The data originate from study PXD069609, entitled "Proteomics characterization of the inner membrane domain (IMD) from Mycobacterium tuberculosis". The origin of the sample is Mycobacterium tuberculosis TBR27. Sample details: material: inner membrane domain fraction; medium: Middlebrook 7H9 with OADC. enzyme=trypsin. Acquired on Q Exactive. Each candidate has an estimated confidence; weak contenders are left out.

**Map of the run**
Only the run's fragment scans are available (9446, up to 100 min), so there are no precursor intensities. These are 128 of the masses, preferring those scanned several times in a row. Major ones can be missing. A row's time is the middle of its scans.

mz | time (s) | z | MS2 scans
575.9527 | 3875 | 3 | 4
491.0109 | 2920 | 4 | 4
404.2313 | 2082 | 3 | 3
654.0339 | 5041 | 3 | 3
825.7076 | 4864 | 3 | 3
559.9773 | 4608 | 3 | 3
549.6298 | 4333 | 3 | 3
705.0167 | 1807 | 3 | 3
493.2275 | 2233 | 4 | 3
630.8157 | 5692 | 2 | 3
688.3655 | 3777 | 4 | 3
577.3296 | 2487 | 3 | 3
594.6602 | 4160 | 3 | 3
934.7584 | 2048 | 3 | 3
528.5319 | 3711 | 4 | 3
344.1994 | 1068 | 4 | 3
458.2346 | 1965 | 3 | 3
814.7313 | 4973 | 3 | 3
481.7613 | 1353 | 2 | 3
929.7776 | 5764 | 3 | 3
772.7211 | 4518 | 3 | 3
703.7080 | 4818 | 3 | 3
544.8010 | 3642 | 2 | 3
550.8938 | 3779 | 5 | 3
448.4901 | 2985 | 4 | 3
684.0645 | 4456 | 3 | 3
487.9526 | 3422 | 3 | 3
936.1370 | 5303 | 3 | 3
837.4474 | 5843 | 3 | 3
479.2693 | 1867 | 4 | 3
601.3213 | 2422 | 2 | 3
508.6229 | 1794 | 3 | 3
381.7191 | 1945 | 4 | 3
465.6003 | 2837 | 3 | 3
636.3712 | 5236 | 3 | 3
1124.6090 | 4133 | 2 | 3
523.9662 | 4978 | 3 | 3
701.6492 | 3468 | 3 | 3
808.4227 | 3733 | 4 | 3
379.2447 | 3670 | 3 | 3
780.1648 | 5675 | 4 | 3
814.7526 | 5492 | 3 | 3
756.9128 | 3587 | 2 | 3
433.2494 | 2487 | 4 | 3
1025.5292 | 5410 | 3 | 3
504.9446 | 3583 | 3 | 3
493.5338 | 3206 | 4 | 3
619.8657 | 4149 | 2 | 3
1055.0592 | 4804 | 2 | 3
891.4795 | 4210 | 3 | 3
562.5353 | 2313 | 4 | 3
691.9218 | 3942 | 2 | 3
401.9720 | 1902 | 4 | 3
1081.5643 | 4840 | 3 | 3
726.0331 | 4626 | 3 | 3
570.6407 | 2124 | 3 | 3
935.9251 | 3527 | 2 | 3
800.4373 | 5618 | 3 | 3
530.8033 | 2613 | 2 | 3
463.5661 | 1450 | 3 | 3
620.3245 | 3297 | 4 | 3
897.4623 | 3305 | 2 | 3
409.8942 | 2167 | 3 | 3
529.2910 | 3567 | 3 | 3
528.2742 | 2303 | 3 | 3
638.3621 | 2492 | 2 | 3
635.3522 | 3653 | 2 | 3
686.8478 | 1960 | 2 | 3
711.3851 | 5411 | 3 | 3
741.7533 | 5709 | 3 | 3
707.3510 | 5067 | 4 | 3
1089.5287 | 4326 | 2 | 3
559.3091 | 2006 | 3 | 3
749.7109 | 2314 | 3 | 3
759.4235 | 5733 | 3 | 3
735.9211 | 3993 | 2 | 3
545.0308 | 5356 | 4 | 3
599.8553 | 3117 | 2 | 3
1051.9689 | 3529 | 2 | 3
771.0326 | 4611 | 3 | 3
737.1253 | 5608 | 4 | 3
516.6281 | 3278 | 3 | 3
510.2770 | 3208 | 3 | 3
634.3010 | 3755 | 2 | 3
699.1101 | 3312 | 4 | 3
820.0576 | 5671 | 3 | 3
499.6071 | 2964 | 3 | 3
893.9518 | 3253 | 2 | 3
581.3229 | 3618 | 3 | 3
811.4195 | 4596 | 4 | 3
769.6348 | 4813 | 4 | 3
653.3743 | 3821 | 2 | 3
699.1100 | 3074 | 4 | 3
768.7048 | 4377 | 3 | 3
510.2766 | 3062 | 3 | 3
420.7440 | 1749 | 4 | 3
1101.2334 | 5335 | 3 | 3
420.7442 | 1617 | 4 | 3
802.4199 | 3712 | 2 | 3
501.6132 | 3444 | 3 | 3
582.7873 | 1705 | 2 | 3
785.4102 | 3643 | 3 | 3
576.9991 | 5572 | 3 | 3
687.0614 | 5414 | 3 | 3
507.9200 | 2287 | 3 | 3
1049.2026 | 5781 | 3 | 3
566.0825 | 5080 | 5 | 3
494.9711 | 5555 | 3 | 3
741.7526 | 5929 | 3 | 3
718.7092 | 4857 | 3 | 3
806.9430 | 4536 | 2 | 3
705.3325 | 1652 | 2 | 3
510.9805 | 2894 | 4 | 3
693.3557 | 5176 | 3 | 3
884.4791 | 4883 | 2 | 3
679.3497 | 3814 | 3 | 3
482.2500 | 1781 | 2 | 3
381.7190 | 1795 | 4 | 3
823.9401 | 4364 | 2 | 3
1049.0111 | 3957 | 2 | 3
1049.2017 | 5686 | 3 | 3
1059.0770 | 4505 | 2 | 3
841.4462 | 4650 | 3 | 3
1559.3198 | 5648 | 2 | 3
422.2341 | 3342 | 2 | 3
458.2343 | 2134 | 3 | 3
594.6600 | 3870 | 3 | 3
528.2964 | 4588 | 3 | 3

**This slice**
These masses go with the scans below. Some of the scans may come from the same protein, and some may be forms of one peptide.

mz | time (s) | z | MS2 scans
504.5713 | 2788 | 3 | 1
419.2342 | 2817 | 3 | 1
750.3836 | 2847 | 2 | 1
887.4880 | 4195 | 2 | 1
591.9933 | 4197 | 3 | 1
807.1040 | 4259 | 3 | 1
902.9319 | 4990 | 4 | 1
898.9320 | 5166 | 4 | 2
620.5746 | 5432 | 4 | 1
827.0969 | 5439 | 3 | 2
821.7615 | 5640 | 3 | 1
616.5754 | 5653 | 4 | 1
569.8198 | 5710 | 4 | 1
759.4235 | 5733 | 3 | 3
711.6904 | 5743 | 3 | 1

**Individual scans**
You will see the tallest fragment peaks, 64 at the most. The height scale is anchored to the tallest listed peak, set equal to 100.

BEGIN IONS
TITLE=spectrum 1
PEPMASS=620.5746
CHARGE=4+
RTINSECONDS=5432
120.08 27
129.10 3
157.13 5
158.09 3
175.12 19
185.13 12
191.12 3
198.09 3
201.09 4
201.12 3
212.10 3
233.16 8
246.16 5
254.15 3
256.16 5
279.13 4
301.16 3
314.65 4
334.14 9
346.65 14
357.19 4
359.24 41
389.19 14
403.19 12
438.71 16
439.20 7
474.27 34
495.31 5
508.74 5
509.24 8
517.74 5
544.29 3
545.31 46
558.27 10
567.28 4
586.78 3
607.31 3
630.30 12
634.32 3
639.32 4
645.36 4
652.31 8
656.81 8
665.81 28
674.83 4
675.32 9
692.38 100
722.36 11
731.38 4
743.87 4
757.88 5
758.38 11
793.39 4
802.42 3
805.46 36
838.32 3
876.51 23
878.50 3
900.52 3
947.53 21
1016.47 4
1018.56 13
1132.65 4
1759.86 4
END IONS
Annotation: immonium F = 120.08; internal IA-CO = 157.13; y1-NH3 = 158.09; y1 = 175.12; internal IA = 185.13; internal TV = 201.12; y2 = 246.16; internal ALA = 256.16; b3 = 301.16; internal FAD = 334.14; b6^2 = 346.65; y3 = 359.24; internal M[Oxidation]IAG = 389.19; b7^2 = 403.19; b8^2 = 438.71; b8^2 M+1 = 439.20; y4 = 474.27; b10-H2O^2 = 508.74; b10-NH3^2 = 509.24; b10^2 = 517.74; y5 = 545.31; b11-H2O^2 = 558.27; b11^2 = 567.28; b12-H2O^2 = 586.78; b13-H2O^2 = 630.30; y13^2 = 645.36; b14-H2O^2 = 665.81; b14^2 = 674.83; y6 = 692.38; b15-H2O^2 = 722.36; b15^2 = 731.38; b16-H2O^2 = 757.88; b16-NH3^2 = 758.38; b17-H2O^2 = 793.39; y7 = 805.46; y8 = 876.51; y9 = 947.53; b10-H2O = 1016.47; y10 = 1018.56
Best match: GSRPM[Oxidation]M[Oxidation]IAGTVGSALAAALFADIAR 0.99

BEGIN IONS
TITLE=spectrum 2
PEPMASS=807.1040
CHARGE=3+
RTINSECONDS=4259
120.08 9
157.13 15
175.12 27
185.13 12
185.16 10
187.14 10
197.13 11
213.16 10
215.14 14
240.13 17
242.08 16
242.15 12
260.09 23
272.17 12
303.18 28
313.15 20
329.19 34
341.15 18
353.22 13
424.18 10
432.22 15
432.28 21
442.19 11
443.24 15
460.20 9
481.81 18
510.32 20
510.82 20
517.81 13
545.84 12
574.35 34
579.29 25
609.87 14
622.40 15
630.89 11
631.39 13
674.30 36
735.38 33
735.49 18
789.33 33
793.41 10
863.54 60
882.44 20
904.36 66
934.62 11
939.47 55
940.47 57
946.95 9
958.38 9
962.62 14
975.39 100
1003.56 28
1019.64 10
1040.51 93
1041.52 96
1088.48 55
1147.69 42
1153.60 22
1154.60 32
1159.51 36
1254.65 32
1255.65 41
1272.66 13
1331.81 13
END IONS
Annotation: internal AL-CO = 157.13; y1 = 175.12; internal AL = 185.13; internal PAA = 240.13; internal LAG = 242.15; y2 = 272.17; y3 = 329.19; internal IPAA = 353.22; b9^2 = 432.28; y4 = 443.24; b10^2 = 481.81; b11^2 = 510.32; b11^2 M+1 = 510.82; b12^2 = 545.84; b13^2 = 574.35; b6 = 622.40; b14^2 = 630.89; b14^2 M+1 = 631.39; y6 = 674.30; b7 = 735.49; y7 = 789.33; b9 = 863.54; y8 = 904.36; a10 = 934.62; y9-NH3 = 958.38; b10 = 962.62; y9 = 975.39; b11 = 1019.64; y10 = 1088.48; b13 = 1147.69; y24^2 = 1153.60; y11 = 1159.51; b15 = 1331.81
Best match: LRIPAALAGVGAGLAIADDC[Carbamidomethyl]ANGPR 0.99
Probably co-isolated: GDSVTITGFGVFEQR/2 at m/z 806.90, with b3 = 260.09; y2 = 303.18; y3 = 432.22; b5 = 460.20; y4 = 579.29; y6 = 735.38; y7 = 882.44; y8 = 939.47; y9 = 1040.51; y11 = 1254.65

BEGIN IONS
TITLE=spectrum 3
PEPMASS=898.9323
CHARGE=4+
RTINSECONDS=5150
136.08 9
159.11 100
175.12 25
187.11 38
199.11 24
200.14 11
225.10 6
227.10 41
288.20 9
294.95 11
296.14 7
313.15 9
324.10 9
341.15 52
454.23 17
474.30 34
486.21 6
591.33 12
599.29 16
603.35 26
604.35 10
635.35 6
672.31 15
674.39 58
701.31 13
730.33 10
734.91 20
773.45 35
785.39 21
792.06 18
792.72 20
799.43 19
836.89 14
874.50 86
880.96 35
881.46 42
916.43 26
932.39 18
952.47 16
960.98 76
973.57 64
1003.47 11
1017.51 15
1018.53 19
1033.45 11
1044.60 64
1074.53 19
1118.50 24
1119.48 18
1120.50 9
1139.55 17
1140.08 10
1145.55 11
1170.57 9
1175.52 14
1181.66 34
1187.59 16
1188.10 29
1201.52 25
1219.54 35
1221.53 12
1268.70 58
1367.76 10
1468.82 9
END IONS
Annotation: immonium Y = 136.08; a2 = 159.11; y1 = 175.12; b2 = 187.11; internal TP = 199.11; internal SH = 225.10; internal PE = 227.10; y2 = 288.20; internal SHA = 296.14; internal C[Carbamidomethyl]Y = 324.10; internal PEN = 341.15; internal PENL = 454.23; y4 = 474.30; internal ANYH = 486.21; y11^2 = 591.33; y5 = 603.35; y5 M+1 = 604.35; b6 = 672.31; y6 = 674.39; y14^2 = 734.91; y7 = 773.45; b7 = 785.39; y21^3 = 792.06; y15^2 = 799.43; b15^2 = 836.89; y8 = 874.50; y16^2 = 880.96; y16^2 M+1 = 881.46; b8 = 916.43; y17-NH3^2 = 952.47; y17^2 = 960.98; y9 = 973.57; b9 = 1003.47; y18^2 = 1017.51; y10 = 1044.60; y19^2 = 1074.53; b10 = 1118.50; y11 = 1181.66; y21^2 = 1187.59; y21^2 M+1 = 1188.10; b11-H2O = 1201.52; b11 = 1219.54; y12 = 1268.70; y13 = 1367.76; y14 = 1468.82
Best match: SVANYHLMSDTPENLC[Carbamidomethyl]YETVSHAVTVAESVIR 0.99

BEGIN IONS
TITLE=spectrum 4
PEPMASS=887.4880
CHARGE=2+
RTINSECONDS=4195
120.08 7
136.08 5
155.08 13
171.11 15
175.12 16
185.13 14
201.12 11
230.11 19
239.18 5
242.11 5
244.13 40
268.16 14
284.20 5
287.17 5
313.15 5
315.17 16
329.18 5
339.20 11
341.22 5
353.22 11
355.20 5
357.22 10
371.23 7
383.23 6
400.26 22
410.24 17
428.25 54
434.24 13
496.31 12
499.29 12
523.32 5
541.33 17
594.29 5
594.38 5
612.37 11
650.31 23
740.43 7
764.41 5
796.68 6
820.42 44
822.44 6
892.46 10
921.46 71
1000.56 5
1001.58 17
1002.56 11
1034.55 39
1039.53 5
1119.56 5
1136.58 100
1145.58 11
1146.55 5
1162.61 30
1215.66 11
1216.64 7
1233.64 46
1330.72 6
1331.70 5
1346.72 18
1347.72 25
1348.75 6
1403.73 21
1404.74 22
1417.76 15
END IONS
Annotation: internal GL = 171.11; y1 = 175.12; internal LA = 185.13; internal LS = 201.12; b3 = 244.13; internal VLA = 284.20; b4-H2O = 339.20; internal GVLA = 341.22; b4 = 357.22; a5 = 400.26; b5-H2O = 410.24; b5 = 428.25; y4 = 434.24; b6-H2O = 523.32; b6 = 541.33; b7 = 612.37; y6 = 650.31; b8 = 740.43; y8 = 820.42; y9 = 921.46; y10 = 1034.55; y11-NH3 = 1145.58; y11 = 1162.61; y12 = 1233.64; y13 = 1346.72; y13 M+1 = 1347.72; y14 = 1417.76
Best match: SGVLALAQITGLSETGTR 0.99

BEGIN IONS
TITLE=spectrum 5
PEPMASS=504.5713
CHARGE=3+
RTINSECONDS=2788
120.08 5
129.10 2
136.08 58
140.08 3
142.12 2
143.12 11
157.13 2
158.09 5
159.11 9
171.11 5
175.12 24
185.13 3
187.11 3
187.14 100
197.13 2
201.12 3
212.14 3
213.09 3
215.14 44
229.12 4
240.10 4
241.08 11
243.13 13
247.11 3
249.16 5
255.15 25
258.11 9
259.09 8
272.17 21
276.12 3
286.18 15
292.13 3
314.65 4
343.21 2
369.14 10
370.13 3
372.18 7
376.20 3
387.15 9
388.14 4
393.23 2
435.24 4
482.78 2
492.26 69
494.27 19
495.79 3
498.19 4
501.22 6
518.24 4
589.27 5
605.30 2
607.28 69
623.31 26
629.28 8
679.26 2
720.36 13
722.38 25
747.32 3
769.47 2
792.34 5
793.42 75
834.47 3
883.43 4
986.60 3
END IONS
Annotation: immonium Y = 136.08; y1-NH3 = 158.09; y1 = 175.12; internal LD-CO = 201.12; a2 = 215.14; internal LD = 229.12; internal EQ-H2O = 240.10; internal EE-H2O = 241.08; b2 = 243.13; y2-NH3 = 255.15; internal EQ = 258.11; internal EE = 259.09; y2 = 272.17; internal QY = 292.13; internal EEQ-H2O = 369.14; internal EEE-H2O = 370.13; b3 = 372.18; internal EEQ = 387.15; internal EEE = 388.14; y3 = 435.24; y4 = 492.26; b4 = 501.22; y5 = 607.28; b5 = 629.28; y6 = 720.36; b6 = 792.34; y7 = 883.43
Best match: IEEEQYLDGYPR 0.99

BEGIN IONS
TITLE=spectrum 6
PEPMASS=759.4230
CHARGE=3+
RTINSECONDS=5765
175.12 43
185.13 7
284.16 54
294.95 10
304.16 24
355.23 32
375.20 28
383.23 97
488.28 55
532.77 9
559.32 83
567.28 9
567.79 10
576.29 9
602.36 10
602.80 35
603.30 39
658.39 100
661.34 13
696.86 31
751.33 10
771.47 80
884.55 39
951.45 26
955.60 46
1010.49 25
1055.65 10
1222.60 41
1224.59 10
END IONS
Annotation: y1 = 175.12; internal AL = 185.13; b3 = 284.16; y2 = 304.16; a4 = 355.23; y3 = 375.20; b4 = 383.23; y4 = 488.28; y5 = 559.32; y6 = 658.39; y7 = 771.47; y8 = 884.55; b10 = 951.45; y9 = 955.60; b13 = 1222.60
Best match: SPVVPGANDNLSAVALLVALAER 0.99

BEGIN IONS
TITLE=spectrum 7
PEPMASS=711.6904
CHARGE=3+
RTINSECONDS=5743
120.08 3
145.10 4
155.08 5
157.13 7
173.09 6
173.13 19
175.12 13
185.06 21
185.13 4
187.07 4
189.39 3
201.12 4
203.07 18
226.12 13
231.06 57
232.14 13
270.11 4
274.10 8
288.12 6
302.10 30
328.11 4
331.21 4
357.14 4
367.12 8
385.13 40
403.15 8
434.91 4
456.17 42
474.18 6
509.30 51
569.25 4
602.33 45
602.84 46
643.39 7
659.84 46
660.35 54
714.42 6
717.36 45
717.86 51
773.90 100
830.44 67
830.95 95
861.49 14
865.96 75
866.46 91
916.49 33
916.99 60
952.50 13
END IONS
Annotation: immonium F = 120.08; internal AT-CO = 145.10; internal AT-H2O = 155.08; internal AI-CO = 157.13; internal AT = 173.09; y1 = 175.12; internal AI = 185.13; internal DA = 187.07; a2 = 203.07; b2 = 231.06; y2 = 232.14; internal DAT-H2O = 270.11; a3 = 274.10; internal DAT = 288.12; b3 = 302.10; y3 = 331.21; b4-H2O = 385.13; b4 = 403.15; b5-H2O = 456.17; b5 = 474.18; y9^2 = 509.30; b6-H2O = 569.25; y11^2 = 602.33; y11^2 M+1 = 602.84; y6 = 643.39; y12^2 = 659.84; y12^2 M+1 = 660.35; y13^2 = 717.36; y13^2 M+1 = 717.86; y14^2 = 773.90; y15^2 = 830.44; y15^2 M+1 = 830.95; y8 = 861.49; y16^2 = 865.96; y16^2 M+1 = 866.46; y17^2 = 916.49; y17^2 M+1 = 916.99
Best match: DDATAILDDADRFAQALVGR 0.99

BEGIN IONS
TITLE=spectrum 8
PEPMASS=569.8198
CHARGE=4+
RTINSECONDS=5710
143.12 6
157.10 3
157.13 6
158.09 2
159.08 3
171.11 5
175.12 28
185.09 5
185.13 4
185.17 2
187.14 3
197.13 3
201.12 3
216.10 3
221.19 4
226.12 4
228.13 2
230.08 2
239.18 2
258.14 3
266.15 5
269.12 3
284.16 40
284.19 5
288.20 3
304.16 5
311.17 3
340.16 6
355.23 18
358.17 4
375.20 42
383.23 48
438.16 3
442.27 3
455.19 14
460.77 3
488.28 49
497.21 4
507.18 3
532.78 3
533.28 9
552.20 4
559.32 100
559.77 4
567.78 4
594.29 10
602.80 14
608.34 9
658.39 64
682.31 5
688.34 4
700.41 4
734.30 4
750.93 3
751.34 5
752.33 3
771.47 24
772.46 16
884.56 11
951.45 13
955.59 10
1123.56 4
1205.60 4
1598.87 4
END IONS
Same neutral mass as scan 6, in a different charge state. Recurring here: that scan's y2, y3, y4, y5, y6, y7, y8 and y9.
Annotation: internal AV-CO = 143.12; a2 = 157.10; internal AL-CO = 157.13; y1-NH3 = 158.09; internal SA = 159.08; internal AV = 171.11; y1 = 175.12; b2 = 185.09; internal AL = 185.13; internal PV = 197.13; internal LS = 201.12; internal PGA = 226.12; internal NL = 228.13; internal ND = 230.08; internal SAV = 258.14; b3-H2O = 266.15; b3 = 284.16; internal VAL = 284.19; y2 = 304.16; internal PGAN = 340.16; a4 = 355.23; y3-NH3 = 358.17; y3 = 375.20; b4 = 383.23; internal PGAND = 455.19; y4 = 488.28; y5 = 559.32; b7 = 608.34; y6 = 658.39; y7 = 771.47; y7 M+1 = 772.46; y8 = 884.56; b10 = 951.45; y9 = 955.59
Best match: SPVVPGANDNLSAVALLVALAER 0.99

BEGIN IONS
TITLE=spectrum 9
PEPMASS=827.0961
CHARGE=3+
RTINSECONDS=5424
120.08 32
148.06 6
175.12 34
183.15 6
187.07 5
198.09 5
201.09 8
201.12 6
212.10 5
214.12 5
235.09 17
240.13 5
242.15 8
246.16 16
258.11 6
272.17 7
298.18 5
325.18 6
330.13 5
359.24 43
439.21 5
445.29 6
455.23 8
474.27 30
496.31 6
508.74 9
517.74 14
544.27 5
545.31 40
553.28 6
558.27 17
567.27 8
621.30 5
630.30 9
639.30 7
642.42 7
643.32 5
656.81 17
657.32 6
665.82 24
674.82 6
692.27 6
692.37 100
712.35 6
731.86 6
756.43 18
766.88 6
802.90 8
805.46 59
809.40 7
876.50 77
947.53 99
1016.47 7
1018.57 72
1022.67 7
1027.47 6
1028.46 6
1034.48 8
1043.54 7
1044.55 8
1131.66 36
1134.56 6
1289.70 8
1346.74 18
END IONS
Same neutral mass as scan 1, in a different charge state and at about the same time. Recurring here: scan 1's y3, y4, y5, y6, y7, y8, y9 and y10.
Annotation: immonium F = 120.08; y1 = 175.12; internal AD = 187.07; internal TV = 201.12; internal AAA = 214.12; internal IAG = 242.15; y2 = 246.16; y3 = 359.24; y4 = 474.27; b10-H2O^2 = 508.74; b10^2 = 517.74; y5 = 545.31; b11-H2O^2 = 558.27; b11^2 = 567.27; b13-H2O^2 = 630.30; b13^2 = 639.30; b14-H2O^2 = 665.82; b14^2 = 674.82; y6 = 692.37; b16^2 = 766.88; y7 = 805.46; y8 = 876.50; y9 = 947.53; b10-H2O = 1016.47; y10 = 1018.57; b10 = 1034.48; y11 = 1131.66; y13 = 1289.70; y14 = 1346.74
Best match: GSRPM[Oxidation]M[Oxidation]IAGTVGSALAAALFADIAR 0.99

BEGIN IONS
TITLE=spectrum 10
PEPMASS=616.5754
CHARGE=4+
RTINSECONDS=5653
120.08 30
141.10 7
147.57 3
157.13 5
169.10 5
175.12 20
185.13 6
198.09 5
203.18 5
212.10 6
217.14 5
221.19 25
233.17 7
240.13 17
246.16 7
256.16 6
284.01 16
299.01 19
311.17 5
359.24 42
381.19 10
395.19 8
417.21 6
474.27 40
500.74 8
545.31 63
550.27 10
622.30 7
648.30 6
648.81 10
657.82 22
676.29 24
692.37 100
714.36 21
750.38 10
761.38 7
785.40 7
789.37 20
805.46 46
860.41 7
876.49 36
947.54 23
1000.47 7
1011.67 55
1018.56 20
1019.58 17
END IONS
Relative to scan 9, this peptide measures about 15.99 Da lighter. Recurring here: that scan's y3, y4, y5, y6, y7, y8, y9 and y10.
Annotation: immonium F = 120.08; internal IA-CO = 157.13; y1 = 175.12; internal IA = 185.13; y2 = 246.16; internal ALA = 256.16; y3 = 359.24; b4-NH3 = 381.19; b7^2 = 395.19; y4 = 474.27; b10-H2O^2 = 500.74; y5 = 545.31; b11-H2O^2 = 550.27; b13-H2O^2 = 622.30; a6 = 648.30; b14-H2O^2 = 657.82; b6 = 676.29; y6 = 692.37; b15-H2O^2 = 714.36; b16-NH3^2 = 750.38; a7 = 761.38; b17-H2O^2 = 785.40; b7 = 789.37; y7 = 805.46; b8 = 860.41; y8 = 876.49; y9 = 947.54; b10-H2O = 1000.47; y10 = 1018.56; y10 M+1 = 1019.58
Best match: GSRPM[Oxidation]MIAGTVGSALAAALFADIAR 0.60 / GSRPMM[Oxidation]IAGTVGSALAAALFADIAR 0.40

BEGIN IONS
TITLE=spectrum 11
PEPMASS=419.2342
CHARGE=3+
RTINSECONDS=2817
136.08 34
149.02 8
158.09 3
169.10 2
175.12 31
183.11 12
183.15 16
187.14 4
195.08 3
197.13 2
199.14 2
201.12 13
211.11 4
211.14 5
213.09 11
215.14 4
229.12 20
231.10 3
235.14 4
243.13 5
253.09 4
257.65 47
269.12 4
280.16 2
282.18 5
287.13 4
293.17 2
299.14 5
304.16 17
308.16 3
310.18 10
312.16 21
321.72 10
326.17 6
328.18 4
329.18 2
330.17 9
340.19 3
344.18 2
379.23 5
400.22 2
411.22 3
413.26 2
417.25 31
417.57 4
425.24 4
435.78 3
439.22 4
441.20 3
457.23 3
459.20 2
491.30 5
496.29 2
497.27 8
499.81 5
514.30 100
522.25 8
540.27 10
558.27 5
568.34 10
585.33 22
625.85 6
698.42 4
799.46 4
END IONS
Annotation: y1-NH3 = 158.09; internal AP = 169.10; y1 = 175.12; internal PI-CO = 183.15; internal TL-CO = 187.14; internal TL-H2O = 197.13; internal VV = 199.14; a2 = 201.12; b2-H2O = 211.11; internal PI = 211.14; internal ET-H2O = 213.09; internal TL = 215.14; b2 = 229.12; internal ET = 231.10; internal IE = 243.13; y4^2 = 257.65; internal LAP = 282.18; y2-NH3 = 287.13; y5^2 = 293.17; y2 = 304.16; b3-H2O = 310.18; internal VET-H2O = 312.16; internal ETL-H2O = 326.17; b3 = 328.18; b3 M+1 = 329.18; internal VET = 330.17; internal PIE = 340.19; internal ETL = 344.18; y3-NH3 = 400.22; internal APIE = 411.22; y3 = 417.25; b4-H2O = 439.22; b4 = 457.23; y4-H2O = 496.29; y4-NH3 = 497.27; y4 = 514.30; b5-H2O = 540.27; b5 = 558.27; y5 = 585.33; y6 = 698.42; y7 = 799.46
Best match: EVVETLAPIER 0.99

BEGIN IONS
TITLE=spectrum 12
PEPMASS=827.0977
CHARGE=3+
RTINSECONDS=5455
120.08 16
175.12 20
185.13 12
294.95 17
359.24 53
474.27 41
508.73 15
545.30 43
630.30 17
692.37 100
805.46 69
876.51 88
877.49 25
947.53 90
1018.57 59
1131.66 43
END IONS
Same neutral mass as scan 1, in a different charge state and at about the same time. Shared peaks include that scan's y3, y4, y5, y6, y7, y8, y9 and y10.
Annotation: immonium F = 120.08; y1 = 175.12; internal IA = 185.13; y3 = 359.24; y4 = 474.27; b10-H2O^2 = 508.73; y5 = 545.30; b13-H2O^2 = 630.30; y6 = 692.37; y7 = 805.46; y8 = 876.51; y9 = 947.53; y10 = 1018.57; y11 = 1131.66
Best match: GSRPM[Oxidation]M[Oxidation]IAGTVGSALAAALFADIAR 0.90

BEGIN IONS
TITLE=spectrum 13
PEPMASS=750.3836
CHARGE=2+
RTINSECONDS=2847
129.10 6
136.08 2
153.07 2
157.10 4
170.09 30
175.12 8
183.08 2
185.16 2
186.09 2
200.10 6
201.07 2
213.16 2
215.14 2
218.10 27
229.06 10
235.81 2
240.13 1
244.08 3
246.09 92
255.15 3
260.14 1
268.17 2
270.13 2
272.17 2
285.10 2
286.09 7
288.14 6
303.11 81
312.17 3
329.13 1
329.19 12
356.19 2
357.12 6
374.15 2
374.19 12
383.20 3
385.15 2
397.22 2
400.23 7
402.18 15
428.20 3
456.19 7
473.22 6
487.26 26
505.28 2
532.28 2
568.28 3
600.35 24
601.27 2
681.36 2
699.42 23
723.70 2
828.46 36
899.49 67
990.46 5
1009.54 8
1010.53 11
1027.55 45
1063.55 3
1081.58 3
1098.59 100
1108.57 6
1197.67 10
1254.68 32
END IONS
Annotation: internal GV-CO = 129.10; internal GV = 157.10; y1 = 175.12; internal VL-CO = 185.16; internal AQ = 200.10; internal VL = 213.16; a2 = 218.10; b2-NH3 = 229.06; b2 = 246.09; y2-NH3 = 255.15; y2 = 272.17; b3-H2O = 285.10; b3-NH3 = 286.09; internal MGV = 288.14; b3 = 303.11; y3-NH3 = 312.17; y3 = 329.19; internal GVAQ = 356.19; a4 = 374.19; y4-NH3 = 383.20; b4-NH3 = 385.15; y4 = 400.23; b4 = 402.18; b5-NH3 = 456.19; b5 = 473.22; y5 = 487.26; y10-H2O^2 = 505.28; y6 = 600.35; b6 = 601.27; y7 = 699.42; y8 = 828.46; y9 = 899.49; y10-H2O = 1009.54; y10-NH3 = 1010.53; y10 = 1027.55; y11 = 1098.59; y12 = 1197.67; y13 = 1254.68
Best match: NMGVAQAEVLSAGPR 0.99

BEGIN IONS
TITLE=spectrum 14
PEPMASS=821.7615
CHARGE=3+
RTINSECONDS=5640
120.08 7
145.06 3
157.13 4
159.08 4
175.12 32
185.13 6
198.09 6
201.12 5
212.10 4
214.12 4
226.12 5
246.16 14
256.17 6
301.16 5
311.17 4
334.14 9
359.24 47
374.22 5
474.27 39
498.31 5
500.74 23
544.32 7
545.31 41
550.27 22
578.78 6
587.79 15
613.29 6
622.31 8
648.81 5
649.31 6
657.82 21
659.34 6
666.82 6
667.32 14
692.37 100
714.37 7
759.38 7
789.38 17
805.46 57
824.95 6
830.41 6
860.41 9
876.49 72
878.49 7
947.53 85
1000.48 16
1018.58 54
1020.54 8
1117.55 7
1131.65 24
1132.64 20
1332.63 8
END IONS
Annotation: immonium F = 120.08; b2 = 145.06; internal IA-CO = 157.13; internal GT = 159.08; y1 = 175.12; internal IA = 185.13; internal TV = 201.12; internal AAA = 214.12; y2 = 246.16; internal ALA = 256.17; b3 = 301.16; internal FAD = 334.14; y3 = 359.24; y4 = 474.27; b10-H2O^2 = 500.74; y5 = 545.31; b11-H2O^2 = 550.27; b12-H2O^2 = 578.78; b12^2 = 587.79; b13-H2O^2 = 622.31; b14-H2O^2 = 657.82; b14^2 = 666.82; y6 = 692.37; b15-H2O^2 = 714.37; b7 = 789.38; y7 = 805.46; b8 = 860.41; y8 = 876.49; y9 = 947.53; b10-H2O = 1000.48; y10 = 1018.58; b11 = 1117.55; y11 = 1131.65; y11 M+1 = 1132.64; b14 = 1332.63
Best match: GSRPMM[Oxidation]IAGTVGSALAAALFADIAR 0.45 / GSRPM[Oxidation]MIAGTVGSALAAALFADIAR 0.40

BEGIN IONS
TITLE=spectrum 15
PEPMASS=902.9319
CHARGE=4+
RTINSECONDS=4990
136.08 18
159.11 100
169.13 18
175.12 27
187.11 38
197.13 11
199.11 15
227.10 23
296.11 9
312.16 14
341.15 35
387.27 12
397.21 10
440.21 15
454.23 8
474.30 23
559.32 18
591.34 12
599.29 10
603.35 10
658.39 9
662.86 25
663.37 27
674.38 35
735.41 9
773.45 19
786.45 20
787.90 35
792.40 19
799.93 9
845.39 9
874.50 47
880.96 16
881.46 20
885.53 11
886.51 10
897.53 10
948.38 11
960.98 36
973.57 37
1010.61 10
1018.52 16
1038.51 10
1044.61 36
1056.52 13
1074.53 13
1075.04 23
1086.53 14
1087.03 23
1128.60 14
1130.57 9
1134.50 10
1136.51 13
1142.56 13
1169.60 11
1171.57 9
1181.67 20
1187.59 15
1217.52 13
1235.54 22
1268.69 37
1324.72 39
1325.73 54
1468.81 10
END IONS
Against scan 3, the neutral mass is about 16.00 Da heavier. Recurring here: scan 3's y11, y11^2, y12, y14, y16^2, y17^2, y19^2 and y21^2. Shifted by that mass: that scan's b10 to 1134.50, b11 to 1235.54.
Annotation: immonium Y = 136.08; a2 = 159.11; y1 = 175.12; b2 = 187.11; internal TP = 199.11; internal PE = 227.10; internal PEN = 341.15; y3 = 387.27; internal PENL = 454.23; y4 = 474.30; y11^2 = 591.34; y5 = 603.35; y6 = 674.38; y7 = 773.45; y8 = 874.50; y16^2 = 880.96; y16^2 M+1 = 881.46; y17^2 = 960.98; y9 = 973.57; y10 = 1044.61; y19^2 = 1074.53; y19^2 M+1 = 1075.04; b10 = 1134.50; y11 = 1181.67; y21^2 = 1187.59; b11-H2O = 1217.52; b11 = 1235.54; y12 = 1268.69; y14 = 1468.81
Best match: SVANYHLM[Oxidation]SDTPENLC[Carbamidomethyl]YETVSHAVTVAESVIR 0.99
Probably co-isolated: EATLLVDGQELLVPVDQVQVGDLVR/3 at m/z 902.50, with y5 = 559.32; y6 = 658.39; y7 = 786.45; b10 = 1056.52; y10 = 1128.60; b11 = 1169.60; y12 = 1324.72

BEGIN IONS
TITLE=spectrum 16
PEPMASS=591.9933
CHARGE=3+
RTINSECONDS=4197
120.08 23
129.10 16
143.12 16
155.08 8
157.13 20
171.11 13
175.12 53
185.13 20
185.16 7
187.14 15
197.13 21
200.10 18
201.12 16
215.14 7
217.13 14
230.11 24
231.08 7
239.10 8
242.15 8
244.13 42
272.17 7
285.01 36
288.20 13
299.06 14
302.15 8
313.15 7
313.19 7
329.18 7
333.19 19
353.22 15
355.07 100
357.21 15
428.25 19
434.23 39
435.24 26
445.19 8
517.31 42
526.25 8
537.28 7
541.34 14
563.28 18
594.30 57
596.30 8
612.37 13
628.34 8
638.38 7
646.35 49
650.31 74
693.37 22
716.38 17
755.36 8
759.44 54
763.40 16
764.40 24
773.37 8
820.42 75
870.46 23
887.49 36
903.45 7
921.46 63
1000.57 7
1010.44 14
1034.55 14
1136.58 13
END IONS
Same neutral mass as scan 4, in a different charge state and at about the same time. Shared peaks include scan 4's b6, b7, y1, y4, y6, y8, y9 and y10.
Annotation: y1 = 175.12; b3 = 244.13; internal LAQ = 313.19; y3 = 333.19; b4 = 357.21; b5 = 428.25; y4 = 434.23; b6 = 541.34; y5 = 563.28; b7 = 612.37; y6 = 650.31; y7 = 763.40; y8 = 820.42; p^2 = 887.49; y9-H2O = 903.45; y9 = 921.46; y10 = 1034.55
Best match: SGVLALAQITGLSETGTR 0.99

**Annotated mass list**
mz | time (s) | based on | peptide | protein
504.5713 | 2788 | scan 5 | IEEEQYLDGYPR | Peptidase M28 (A0AB73YNW0)
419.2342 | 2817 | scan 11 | EVVETLAPIER | Peptidase M28 (A0AB73YNW0)
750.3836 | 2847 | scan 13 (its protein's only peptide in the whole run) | NMGVAQAEVLSAGPR | Transmembrane protein (A0A045IWL6) (rests on one peptide)
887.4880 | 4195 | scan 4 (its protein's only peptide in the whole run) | SGVLALAQITGLSETGTR | Membrane protein (A0A045IQX3) (rests on one peptide)
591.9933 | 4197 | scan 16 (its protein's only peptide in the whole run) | SGVLALAQITGLSETGTR | Membrane protein (A0A045IQX3) (rests on one peptide)
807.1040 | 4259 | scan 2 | LRIPAALAGVGAGLAIADDC[Carbamidomethyl]ANGPR | Peptidase M28 (A0AB73YNW0)
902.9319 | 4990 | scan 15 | SVANYHLM[Oxidation]SDTPENLC[Carbamidomethyl]YETVSHAVTVAESVIR | Peptidase M28 (A0AB73YNW0)
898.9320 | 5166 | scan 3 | SVANYHLMSDTPENLC[Carbamidomethyl]YETVSHAVTVAESVIR | Peptidase M28 (A0AB73YNW0)
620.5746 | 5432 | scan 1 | GSRPM[Oxidation]M[Oxidation]IAGTVGSALAAALFADIAR | Peptidase M28 (A0AB73YNW0)
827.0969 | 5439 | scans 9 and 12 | GSRPM[Oxidation]M[Oxidation]IAGTVGSALAAALFADIAR | Peptidase M28 (A0AB73YNW0)
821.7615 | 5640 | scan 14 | GSRPMM[Oxidation]IAGTVGSALAAALFADIAR (site uncertain) | Peptidase M28 (A0AB73YNW0)
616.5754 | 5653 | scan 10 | GSRPM[Oxidation]MIAGTVGSALAAALFADIAR (site uncertain) | Peptidase M28 (A0AB73YNW0)
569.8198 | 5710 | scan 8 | SPVVPGANDNLSAVALLVALAER | Peptidase M28 (A0AB73YNW0)
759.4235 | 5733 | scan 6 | SPVVPGANDNLSAVALLVALAER | Peptidase M28 (A0AB73YNW0)
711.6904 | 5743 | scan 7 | DDATAILDDADRFAQALVGR | pyrB

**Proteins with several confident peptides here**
- Scans 1, 2, 3, 5, 6, 8, 9, 10, 11, 12, 14 and 15: 6 peptides of Peptidase M28 (DSJ38_18100, A0AB73YNW0). These scans cover residues 43-53, 81-92, 114-138, 224-271 and 393-424 of its 428 residues.